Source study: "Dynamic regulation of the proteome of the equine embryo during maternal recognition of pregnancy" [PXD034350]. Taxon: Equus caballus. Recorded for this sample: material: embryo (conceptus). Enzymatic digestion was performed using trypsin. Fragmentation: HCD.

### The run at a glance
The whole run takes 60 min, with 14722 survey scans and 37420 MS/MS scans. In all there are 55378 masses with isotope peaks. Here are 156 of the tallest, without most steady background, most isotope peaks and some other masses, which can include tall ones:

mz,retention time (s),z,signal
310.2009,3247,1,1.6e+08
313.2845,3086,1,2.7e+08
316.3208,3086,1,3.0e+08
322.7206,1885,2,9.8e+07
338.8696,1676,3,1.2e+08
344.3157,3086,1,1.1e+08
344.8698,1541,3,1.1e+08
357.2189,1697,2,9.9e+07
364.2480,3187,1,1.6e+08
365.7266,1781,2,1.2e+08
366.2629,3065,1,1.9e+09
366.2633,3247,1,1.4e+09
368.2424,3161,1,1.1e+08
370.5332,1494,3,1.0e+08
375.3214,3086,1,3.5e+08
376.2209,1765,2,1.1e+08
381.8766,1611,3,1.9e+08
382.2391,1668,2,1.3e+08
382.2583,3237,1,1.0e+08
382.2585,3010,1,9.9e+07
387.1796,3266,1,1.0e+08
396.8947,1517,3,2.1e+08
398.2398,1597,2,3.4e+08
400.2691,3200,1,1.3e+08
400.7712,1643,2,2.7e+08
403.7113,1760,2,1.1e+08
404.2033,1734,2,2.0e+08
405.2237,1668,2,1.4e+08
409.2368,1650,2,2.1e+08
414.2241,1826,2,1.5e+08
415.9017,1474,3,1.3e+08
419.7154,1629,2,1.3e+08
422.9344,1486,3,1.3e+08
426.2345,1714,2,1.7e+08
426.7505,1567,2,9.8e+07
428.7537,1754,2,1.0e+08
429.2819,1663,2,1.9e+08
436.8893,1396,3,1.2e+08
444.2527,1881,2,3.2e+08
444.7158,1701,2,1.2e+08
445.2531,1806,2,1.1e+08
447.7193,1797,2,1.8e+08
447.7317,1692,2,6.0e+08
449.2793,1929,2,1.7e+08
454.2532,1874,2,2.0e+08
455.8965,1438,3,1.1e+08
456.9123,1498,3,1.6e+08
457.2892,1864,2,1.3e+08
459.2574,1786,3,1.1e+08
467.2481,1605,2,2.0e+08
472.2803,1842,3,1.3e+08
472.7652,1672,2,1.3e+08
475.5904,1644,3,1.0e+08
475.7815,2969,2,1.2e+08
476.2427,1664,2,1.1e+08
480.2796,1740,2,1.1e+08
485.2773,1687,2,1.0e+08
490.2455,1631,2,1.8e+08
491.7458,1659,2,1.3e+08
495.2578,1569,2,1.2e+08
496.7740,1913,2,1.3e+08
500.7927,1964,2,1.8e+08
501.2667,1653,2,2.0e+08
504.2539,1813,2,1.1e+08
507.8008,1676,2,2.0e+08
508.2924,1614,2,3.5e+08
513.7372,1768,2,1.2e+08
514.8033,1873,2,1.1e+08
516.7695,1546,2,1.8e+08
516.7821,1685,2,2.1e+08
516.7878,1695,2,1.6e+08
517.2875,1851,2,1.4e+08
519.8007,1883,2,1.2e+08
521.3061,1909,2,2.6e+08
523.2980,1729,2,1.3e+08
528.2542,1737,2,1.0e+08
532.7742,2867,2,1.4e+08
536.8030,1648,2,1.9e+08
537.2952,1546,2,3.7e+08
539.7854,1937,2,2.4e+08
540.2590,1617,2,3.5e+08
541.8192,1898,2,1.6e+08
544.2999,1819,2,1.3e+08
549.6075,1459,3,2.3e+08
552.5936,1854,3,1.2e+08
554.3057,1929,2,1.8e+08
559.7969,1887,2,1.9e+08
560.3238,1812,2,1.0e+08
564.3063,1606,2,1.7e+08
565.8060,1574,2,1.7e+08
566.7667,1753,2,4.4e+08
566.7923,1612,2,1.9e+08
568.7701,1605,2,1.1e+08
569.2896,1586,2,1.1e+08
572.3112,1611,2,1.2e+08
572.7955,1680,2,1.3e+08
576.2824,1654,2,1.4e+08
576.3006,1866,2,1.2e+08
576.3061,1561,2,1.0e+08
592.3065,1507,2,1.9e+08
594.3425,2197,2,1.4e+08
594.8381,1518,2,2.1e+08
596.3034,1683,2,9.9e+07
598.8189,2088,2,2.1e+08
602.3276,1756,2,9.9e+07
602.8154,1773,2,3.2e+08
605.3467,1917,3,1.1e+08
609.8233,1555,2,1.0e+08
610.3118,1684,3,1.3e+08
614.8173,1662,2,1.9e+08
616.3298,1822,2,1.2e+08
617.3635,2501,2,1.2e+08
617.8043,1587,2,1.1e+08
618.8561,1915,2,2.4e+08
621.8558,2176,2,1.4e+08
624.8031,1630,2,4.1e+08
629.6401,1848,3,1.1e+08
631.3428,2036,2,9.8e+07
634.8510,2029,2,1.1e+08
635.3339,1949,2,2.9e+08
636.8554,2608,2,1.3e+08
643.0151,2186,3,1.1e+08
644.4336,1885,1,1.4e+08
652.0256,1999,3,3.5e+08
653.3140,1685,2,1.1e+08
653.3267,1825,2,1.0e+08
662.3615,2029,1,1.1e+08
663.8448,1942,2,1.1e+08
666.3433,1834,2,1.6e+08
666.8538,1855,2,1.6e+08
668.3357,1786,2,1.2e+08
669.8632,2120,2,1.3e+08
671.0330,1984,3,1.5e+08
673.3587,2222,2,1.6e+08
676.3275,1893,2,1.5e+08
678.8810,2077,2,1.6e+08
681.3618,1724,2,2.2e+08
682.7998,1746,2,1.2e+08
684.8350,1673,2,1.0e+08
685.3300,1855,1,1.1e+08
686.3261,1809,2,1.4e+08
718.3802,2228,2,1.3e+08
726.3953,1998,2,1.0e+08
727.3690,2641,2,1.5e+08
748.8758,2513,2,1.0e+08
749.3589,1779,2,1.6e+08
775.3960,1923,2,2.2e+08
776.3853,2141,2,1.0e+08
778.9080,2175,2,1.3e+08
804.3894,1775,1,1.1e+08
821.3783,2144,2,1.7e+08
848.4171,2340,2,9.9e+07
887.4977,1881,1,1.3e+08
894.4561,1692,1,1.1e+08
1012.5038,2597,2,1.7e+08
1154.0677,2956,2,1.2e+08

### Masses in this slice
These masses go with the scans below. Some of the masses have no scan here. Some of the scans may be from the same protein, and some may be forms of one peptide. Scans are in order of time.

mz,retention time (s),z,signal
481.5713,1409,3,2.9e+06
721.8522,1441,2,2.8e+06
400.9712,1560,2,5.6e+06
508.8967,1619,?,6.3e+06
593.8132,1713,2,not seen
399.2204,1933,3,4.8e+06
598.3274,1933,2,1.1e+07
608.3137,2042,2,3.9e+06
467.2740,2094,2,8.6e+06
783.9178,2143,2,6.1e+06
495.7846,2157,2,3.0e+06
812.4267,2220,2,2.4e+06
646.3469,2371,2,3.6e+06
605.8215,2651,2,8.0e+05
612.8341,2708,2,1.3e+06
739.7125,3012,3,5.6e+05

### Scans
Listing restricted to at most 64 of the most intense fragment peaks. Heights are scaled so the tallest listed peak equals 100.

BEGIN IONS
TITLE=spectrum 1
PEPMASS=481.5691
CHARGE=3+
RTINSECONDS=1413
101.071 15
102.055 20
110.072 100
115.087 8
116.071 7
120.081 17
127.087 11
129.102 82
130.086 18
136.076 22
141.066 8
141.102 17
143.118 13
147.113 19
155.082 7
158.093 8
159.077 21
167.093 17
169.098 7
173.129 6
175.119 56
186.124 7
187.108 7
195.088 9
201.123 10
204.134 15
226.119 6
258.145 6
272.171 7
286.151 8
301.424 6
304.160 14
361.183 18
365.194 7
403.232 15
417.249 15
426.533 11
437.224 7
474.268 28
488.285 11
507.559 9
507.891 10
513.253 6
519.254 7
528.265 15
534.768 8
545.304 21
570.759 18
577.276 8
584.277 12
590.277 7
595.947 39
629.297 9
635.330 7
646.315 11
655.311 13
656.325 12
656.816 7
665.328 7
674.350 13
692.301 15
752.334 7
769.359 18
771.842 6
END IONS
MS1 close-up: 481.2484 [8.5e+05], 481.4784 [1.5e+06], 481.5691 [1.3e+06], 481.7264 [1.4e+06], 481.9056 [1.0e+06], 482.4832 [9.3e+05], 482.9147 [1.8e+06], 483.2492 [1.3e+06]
Assignment: NSRPEANEALE[+57.0215]R
Chance of being right: 55%
Also possible: NSRPEANE[+57.0215]ALER (prob. 15%)
Source protein: Chloride intracellular channel protein (CLIC4, A0A3Q2H514), if the peptide is right
Peak annotations (top candidate):
ion	m/z
y1	175.12
y3	474.27
y4	545.30
immonium E	102.06
b7	769.36
y2	361.18
y5	674.35
b6	655.31
b5	584.28
y1-NH3	158.09
b4-H2O	437.22
b7-NH3	752.33

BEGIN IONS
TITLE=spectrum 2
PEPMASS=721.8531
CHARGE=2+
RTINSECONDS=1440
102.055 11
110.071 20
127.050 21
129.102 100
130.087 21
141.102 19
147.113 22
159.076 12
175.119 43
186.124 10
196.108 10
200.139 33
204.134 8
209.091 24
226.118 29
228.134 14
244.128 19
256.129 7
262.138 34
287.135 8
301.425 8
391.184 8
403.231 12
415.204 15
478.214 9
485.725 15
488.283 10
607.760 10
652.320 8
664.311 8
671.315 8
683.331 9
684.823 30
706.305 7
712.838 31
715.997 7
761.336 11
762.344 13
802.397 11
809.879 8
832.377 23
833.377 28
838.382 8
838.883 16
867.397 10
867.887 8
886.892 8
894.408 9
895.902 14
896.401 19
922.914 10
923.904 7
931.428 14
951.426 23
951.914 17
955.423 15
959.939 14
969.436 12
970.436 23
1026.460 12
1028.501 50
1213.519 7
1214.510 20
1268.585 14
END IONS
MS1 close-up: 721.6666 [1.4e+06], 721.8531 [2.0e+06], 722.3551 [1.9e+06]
Assignment: [+57.0215]-NSRPEANEALER
Chance of being right: 25%
Source protein: Chloride intracellular channel protein (CLIC4, A0A3Q2H514), if the peptide is right
Peak annotations:
ion	m/z
y9	1028.50
y1	175.12
b3	415.20
b8	955.42
b11	1268.59
b9	1026.46
immonium E	102.06
y4	488.28
b8++	478.21
y2-NH3	287.14

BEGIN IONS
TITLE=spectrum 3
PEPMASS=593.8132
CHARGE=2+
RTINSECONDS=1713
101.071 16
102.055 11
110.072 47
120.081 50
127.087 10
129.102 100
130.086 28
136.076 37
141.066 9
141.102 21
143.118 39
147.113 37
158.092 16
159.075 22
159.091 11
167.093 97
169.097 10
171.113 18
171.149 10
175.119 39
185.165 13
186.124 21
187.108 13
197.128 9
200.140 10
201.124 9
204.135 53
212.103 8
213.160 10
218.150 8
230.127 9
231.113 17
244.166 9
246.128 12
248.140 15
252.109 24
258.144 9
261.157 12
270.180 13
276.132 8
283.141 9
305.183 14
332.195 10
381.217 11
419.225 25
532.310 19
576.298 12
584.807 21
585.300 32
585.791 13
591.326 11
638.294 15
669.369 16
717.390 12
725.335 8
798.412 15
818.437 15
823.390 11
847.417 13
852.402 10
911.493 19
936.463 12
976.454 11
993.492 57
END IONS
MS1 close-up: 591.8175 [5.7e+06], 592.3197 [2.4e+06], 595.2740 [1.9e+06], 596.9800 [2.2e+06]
Assignment: QFLEHLSGAGK
Chance of being right: 99%
Source protein: ATP-dependent 6-phosphofructokinase (PFKP, A0A3Q2H4G7)
Peak annotations:
ion	m/z
y1-H2O	129.10
y2	204.14
immonium F	120.08
immonium H	110.07
y1	147.11
precursor-NH3++	585.30
y1-NH3	130.09
y5	419.23
precursor-H2O++	584.81
y2-H2O	186.12
y6	532.31
y9	911.49
y7	669.37
a1	101.07
y8	798.41
b5-NH3	638.29
a2	248.14
y2-NH3	187.11
immonium E	102.06
y4	332.20
y3-NH3	258.14
b2	276.13

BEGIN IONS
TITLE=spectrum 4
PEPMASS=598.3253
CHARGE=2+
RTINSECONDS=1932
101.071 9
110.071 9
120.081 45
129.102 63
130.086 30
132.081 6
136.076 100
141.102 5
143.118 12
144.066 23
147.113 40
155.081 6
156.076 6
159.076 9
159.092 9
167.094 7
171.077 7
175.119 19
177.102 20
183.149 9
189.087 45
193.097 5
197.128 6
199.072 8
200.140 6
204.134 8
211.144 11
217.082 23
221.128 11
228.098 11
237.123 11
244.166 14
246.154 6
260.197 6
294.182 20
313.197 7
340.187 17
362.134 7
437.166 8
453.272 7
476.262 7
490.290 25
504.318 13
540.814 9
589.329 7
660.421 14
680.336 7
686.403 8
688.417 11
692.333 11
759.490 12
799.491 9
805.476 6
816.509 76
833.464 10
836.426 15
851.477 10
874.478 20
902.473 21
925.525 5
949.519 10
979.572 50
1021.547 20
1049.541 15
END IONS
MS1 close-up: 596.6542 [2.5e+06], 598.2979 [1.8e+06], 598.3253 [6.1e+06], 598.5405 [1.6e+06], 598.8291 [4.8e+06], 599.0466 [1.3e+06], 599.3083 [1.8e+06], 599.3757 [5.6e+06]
Assignment: DTYGVRPLFK
Chance of being right: 99%
Source protein: Asparagine synthetase [glutamine-hydrolyzing] (ASNS, A0A3Q2GZL7)
Peak annotations:
ion	m/z
immonium Y	136.08
y7	816.51
y1-H2O	129.10
y8	979.57
immonium F	120.08
a2	189.09
y1	147.11
y1-NH3	130.09
y8++	490.29
b2	217.08
b8	902.47
a9	1021.55
y2	294.18
a8	874.48
b9	1049.54
y5	660.42
y4	504.32
y6	759.49
b6	692.33
int PL	211.14
int PL-CO	183.15
y9++	540.81
b4	437.17
b2-H2O	199.07
int GVR	313.20
b3-H2O	362.13
int YGVR	476.26

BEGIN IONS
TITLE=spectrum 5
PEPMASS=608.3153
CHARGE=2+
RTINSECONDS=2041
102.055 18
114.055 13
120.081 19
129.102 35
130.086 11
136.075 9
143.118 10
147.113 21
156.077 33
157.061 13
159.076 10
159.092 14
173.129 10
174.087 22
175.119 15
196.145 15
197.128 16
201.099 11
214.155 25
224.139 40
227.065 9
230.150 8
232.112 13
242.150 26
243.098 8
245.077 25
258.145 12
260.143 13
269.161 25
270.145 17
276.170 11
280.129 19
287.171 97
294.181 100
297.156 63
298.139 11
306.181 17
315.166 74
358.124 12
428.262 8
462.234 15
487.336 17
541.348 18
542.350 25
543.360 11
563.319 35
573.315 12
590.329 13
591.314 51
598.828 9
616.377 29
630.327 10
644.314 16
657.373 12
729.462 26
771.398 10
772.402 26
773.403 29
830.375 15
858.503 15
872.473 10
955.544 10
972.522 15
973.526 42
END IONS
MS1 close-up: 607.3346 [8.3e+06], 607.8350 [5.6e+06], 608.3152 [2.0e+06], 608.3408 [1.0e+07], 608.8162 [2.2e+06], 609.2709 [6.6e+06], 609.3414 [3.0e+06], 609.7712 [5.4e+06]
Assignment: [+42.0106]-AEDELEALRK
Chance of being right: 90%
Source protein: Programmed cell death protein 5 (PDCD5, F7BLG9)
Peak annotations:
ion	m/z
y8	973.53
y1-H2O	129.10
y5	616.38
y6	729.46
y1	147.11
immonium E	102.06
y4	487.34
y7	858.50
b1	114.06
b3	358.12
y1-NH3	130.09
b2	243.10

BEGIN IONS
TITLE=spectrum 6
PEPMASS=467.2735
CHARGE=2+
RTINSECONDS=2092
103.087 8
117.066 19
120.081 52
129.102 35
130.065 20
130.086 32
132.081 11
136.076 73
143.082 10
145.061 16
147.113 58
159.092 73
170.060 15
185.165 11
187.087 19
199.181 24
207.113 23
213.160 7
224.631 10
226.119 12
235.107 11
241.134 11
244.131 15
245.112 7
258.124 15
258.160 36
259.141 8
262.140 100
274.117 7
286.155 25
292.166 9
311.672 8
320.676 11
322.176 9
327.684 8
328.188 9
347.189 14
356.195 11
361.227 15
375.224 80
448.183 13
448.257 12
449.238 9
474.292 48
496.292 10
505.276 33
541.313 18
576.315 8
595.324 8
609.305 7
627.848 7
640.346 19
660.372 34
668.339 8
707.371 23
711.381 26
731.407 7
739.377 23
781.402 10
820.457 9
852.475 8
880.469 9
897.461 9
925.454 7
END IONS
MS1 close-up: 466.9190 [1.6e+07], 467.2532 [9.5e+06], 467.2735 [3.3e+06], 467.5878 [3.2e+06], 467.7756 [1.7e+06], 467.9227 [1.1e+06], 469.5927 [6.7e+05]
Assignment: ILFDNAIK
Chance of being right: 90%
Source protein: Asparagine synthetase [glutamine-hydrolyzing] (ASNS, A0A3Q2GZL7)
Peak annotations:
ion	m/z
y1	147.11
immonium F	120.08
y1-H2O	129.10
y1-NH3	130.09
a2	199.18
y6	707.37
y7	820.46

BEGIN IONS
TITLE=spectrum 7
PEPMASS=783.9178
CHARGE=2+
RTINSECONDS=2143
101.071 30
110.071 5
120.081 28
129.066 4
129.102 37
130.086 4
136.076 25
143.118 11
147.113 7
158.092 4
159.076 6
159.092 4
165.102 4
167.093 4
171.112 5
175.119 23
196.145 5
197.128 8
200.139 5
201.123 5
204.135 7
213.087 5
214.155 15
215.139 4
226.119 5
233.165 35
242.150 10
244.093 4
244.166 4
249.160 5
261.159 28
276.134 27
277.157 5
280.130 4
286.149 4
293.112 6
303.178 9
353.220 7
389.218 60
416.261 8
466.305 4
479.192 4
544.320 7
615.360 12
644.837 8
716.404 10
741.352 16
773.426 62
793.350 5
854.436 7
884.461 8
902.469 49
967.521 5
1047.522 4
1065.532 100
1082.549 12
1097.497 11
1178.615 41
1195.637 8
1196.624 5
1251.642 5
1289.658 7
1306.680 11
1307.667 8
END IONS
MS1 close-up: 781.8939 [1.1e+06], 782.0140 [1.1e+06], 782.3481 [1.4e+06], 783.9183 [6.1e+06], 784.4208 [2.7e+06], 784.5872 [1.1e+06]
Assignment: IFQIYEGTAQIQR
Chance of being right: 99%
Source protein: Medium-chain specific acyl-CoA dehydrogenase, mitochondrial (ACADM, A0A3Q2HVF7)
Peak annotations:
ion	m/z
y9	1065.53
y7	773.43
b3	389.22
y8	902.47
y10	1178.62
a2	233.17
immonium Q	101.07
immonium F	120.08
b2	261.16
int FQ	276.13
immonium Y	136.08
y1	175.12
int QI-CO	214.16
y5	615.36
y11	1306.68
int QI	242.15
y6	716.40
y2	303.18
y3	416.26
y11-H2O++	644.84
y8-H2O	884.46
y4	544.32
y11-NH3	1289.66
int GT	159.08
int YE	293.11
int IY	277.16
int IY-CO	249.16
y1-NH3	158.09
y9-H2O	1047.52
y2-NH3	286.15

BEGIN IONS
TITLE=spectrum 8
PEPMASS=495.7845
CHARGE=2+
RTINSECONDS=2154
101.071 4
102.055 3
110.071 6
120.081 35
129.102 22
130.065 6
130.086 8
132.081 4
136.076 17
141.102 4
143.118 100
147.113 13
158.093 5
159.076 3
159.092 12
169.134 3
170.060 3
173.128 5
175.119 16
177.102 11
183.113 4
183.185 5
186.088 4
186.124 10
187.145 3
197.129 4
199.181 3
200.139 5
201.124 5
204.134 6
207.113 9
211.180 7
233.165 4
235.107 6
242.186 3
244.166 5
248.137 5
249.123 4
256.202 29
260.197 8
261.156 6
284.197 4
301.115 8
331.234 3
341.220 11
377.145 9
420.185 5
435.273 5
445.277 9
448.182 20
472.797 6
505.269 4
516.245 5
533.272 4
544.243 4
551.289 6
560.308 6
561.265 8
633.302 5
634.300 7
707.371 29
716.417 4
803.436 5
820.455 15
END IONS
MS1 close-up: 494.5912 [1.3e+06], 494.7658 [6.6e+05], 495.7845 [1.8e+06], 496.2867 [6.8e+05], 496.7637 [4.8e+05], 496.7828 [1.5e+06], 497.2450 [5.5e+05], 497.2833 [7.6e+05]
Against scan 6, this peptide measures about 57.02 Da heavier. Recurring here: scan 6's y1, y6 and y7.
Assignment: [+57.0215]-ILFDNAIK
Chance of being right: 90%
Source protein: Asparagine synthetase [glutamine-hydrolyzing] (ASNS, A0A3Q2GZL7)
Peak annotations:
ion	m/z
a1	143.12
immonium F	120.08
y6	707.37
a2	256.20
y1-H2O	129.10
int FDNA	448.18
y7	820.46
y1	147.11
int FDN	377.15
y4	445.28
y2	260.20
y1-NH3	130.09
int DNA	301.12
y5	560.31
y7-NH3	803.44
int NA-CO	158.09
int NA	186.09
b2	284.20
y3	331.23
y2-H2O	242.19

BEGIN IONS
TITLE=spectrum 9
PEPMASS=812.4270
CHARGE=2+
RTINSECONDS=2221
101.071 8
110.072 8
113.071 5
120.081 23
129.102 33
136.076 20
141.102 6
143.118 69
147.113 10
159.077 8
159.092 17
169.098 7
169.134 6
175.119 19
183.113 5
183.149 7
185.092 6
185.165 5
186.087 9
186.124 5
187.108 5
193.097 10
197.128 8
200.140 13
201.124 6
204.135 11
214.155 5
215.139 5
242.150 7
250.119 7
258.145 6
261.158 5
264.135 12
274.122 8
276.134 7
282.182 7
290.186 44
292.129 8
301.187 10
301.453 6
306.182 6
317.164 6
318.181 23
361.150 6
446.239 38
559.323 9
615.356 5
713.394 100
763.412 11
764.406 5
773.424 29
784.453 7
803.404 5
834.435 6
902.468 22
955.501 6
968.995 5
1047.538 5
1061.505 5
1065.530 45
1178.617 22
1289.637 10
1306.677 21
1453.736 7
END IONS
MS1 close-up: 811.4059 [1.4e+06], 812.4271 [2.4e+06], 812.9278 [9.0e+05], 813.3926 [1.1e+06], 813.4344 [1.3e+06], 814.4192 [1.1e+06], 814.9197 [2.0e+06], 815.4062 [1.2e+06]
Against scan 7, this peptide measures about 57.02 Da heavier. Recurring here: that scan's y1, y5, y7, y8, y9, y10 and y11. Shifted by that mass: scan 7's b2 to 318.18, b3 to 446.24.
Assignment: [+57.0215]-IFQIYEGTAQIQR
Chance of being right: 85%
Source protein: Medium-chain specific acyl-CoA dehydrogenase, mitochondrial (ACADM, A0A3Q2HVF7)
Peak annotations:
ion	m/z
a1	143.12
y9	1065.53
a2	290.19
b3	446.24
y7	773.42
immonium F	120.08
b2	318.18
y8	902.47
y10	1178.62
y11	1306.68
immonium Y	136.08
y1	175.12
y11-NH3	1289.64
b4	559.32
int GT	159.08
immonium Q	101.07
int FQ	276.13
y12	1453.74
int QI	242.15
int QI-CO	214.16
y5	615.36

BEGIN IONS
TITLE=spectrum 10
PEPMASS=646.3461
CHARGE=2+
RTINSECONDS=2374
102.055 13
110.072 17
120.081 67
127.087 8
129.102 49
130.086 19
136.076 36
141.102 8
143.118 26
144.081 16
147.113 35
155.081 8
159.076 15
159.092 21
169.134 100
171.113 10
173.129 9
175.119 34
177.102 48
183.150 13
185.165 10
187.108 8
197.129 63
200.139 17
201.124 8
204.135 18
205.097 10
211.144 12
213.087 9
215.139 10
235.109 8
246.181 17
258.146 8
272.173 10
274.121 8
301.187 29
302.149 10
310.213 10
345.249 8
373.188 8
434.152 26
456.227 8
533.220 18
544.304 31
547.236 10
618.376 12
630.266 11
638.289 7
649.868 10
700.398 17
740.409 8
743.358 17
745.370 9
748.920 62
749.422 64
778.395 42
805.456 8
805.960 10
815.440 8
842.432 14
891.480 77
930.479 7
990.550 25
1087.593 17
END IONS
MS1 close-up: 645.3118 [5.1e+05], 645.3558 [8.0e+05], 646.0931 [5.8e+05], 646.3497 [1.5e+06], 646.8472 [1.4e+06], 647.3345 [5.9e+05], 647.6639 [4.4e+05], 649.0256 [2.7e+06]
Assignment: GFPVIC[+57.0215]C[+57.0215]IVVK
Chance of being right: 99%
Source protein: Propionate--CoA ligase (ACSS2, A0A9L0SS95)
Peak annotations:
ion	m/z
y7	891.48
immonium F	120.08
y1-H2O	129.10
a2	177.10
y6	778.40
y1	147.11
y9++	544.30
int IC[+57.0215]C[+57.0215]	434.15
y8	990.55
y1-NH3	130.09
int VIC[+57.0215]C[+57.0215]	533.22
y2	246.18
int PVIC[+57.0215]C[+57.0215]I	743.36
y9	1087.59
b2	205.10
b3	302.15
int IC[+57.0215]C[+57.0215]I	547.24
int PVI	310.21
int VIC[+57.0215]	373.19
y3	345.25

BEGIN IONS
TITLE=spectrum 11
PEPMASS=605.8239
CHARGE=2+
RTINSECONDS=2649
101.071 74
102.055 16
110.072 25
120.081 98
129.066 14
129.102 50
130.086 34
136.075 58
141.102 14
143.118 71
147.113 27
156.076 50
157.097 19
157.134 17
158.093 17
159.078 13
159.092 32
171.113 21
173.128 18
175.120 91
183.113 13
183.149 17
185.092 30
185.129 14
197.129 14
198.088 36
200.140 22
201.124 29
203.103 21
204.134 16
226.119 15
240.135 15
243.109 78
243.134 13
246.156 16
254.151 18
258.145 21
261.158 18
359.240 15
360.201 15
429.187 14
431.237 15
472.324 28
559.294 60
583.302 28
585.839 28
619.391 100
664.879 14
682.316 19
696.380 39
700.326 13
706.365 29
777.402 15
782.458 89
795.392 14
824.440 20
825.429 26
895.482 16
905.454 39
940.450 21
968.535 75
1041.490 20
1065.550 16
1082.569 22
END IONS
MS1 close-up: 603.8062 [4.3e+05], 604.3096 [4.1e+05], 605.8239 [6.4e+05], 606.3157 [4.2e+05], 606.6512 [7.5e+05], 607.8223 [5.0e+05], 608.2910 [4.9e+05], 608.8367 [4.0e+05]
Assignment: [+57.0215]-ANWYFLLAR
Chance of being right: 85%
Source protein: Medium-chain specific acyl-CoA dehydrogenase, mitochondrial (ACADM, A0A3Q2HVF7)
Peak annotations:
ion	m/z
y5	619.39
immonium F	120.08
y1	175.12
y6	782.46
b2	243.11
y7	968.54
a1	101.07
immonium Y	136.08
immonium W	159.09
y4	472.32
y8	1082.57
int FL	261.16
int LA-CO	157.13
y1-NH3	158.09
y8-NH3	1065.55
y2	246.16
y3	359.24
int LA	185.13
b1	129.07
b3	429.19

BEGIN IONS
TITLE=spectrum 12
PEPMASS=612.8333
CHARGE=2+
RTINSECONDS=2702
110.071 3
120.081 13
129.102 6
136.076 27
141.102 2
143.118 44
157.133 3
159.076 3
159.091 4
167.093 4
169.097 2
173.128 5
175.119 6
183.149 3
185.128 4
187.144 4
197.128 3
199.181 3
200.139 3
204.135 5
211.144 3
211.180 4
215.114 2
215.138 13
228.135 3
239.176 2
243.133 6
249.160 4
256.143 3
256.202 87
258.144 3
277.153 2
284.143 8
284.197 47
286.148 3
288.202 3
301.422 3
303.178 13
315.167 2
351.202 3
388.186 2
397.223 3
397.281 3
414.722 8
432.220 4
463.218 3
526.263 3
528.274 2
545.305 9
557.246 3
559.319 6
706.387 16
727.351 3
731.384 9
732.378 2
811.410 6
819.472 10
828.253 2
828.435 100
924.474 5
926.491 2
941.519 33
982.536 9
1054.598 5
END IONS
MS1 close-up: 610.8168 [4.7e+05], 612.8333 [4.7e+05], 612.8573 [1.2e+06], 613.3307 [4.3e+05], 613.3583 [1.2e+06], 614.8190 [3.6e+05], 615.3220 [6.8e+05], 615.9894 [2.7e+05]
Assignment: ELYLFD[+57.0215]VLR
Chance of being right: 75%
Source protein: Asparagine synthetase [glutamine-hydrolyzing] (ASNS, A0A3Q2GZL7), if the peptide is right
Peak annotations:
ion	m/z
immonium Y	136.08
y5	706.39
immonium F	120.08
a2	215.14
y6	819.47
y7	982.54
y4	559.32
y1	175.12
b2	243.13
y2	288.20
b3-H2O	388.19

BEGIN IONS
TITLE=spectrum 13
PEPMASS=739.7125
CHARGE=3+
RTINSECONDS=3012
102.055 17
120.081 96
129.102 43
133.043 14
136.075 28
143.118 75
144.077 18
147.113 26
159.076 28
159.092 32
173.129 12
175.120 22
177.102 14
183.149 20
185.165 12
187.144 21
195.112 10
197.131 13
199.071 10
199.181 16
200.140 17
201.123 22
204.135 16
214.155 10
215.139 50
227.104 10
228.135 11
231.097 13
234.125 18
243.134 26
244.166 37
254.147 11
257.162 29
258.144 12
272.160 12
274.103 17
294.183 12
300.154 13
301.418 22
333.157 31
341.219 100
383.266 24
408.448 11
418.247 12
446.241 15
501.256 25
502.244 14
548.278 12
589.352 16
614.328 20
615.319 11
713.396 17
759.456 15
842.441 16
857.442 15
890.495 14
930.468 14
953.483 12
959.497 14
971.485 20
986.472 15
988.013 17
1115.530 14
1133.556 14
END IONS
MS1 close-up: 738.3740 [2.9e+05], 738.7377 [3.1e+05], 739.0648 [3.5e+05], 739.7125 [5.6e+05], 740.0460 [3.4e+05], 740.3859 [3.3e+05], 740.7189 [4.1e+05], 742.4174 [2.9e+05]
Assignment: [+57.0215]-TDVNKIEEFLEEVLC[+57.0215]PPK
Chance of being right: 65%
Also possible: TD[+57.0215]VNKIEEFLEEVLC[+57.0215]PPK (prob. 15%)
Source protein: Chloride intracellular channel protein (CLIC4, A0A3Q2H514)
Peak annotations (top candidate):
ion	m/z
y3	341.22
immonium F	120.08
y1-H2O	129.10
y2	244.17
b1	159.08
y1	147.11
y4	501.26
y5	614.33
y8	971.49
b2	274.10
immonium E	102.06
y6	713.40
y7	842.44
b7	857.44
b8	986.47
immonium C(cam)	133.04
b9	1133.56
b9-H2O	1115.53
y8-H2O	953.48
b5	615.32

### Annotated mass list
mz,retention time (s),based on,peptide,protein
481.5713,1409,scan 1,NSRPEANEALE[+57.0215]R (uncertain),"CLIC4, if the peptide is right"
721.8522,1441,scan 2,[+57.0215]-NSRPEANEALER (only a guess),"CLIC4, if the peptide is right"
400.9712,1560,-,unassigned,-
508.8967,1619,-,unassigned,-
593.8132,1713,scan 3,QFLEHLSGAGK,PFKP
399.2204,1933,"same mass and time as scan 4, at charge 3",DTYGVRPLFK,ASNS
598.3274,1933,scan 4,DTYGVRPLFK,ASNS
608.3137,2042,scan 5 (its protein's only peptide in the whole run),[+42.0106]-AEDELEALRK,PDCD5 (rests on one peptide)
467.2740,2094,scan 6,ILFDNAIK,ASNS
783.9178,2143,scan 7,IFQIYEGTAQIQR,ACADM
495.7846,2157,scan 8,[+57.0215]-ILFDNAIK,ASNS
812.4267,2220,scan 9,[+57.0215]-IFQIYEGTAQIQR,ACADM
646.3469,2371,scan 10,GFPVIC[+57.0215]C[+57.0215]IVVK,ACSS2
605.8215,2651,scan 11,[+57.0215]-ANWYFLLAR,ACADM
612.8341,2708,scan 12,ELYLFD[+57.0215]VLR (uncertain),"ASNS, if the peptide is right"
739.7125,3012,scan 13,[+57.0215]-TDVNKIEEFLEEVLC[+57.0215]PPK (site uncertain),CLIC4

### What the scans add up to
- Scans 4, 6 and 8: 2 peptides of Asparagine synthetase [glutamine-hydrolyzing] (ASNS, A0A3Q2GZL7). These scans cover residues 203-212 and 302-309 of its 626 residues. Scan 12 may belong here too.
- Scans 7, 9 and 11: 2 peptides of Medium-chain specific acyl-CoA dehydrogenase, mitochondrial (ACADM, A0A3Q2HVF7). These scans cover residues 204-212 and 402-414 of its 427 residues.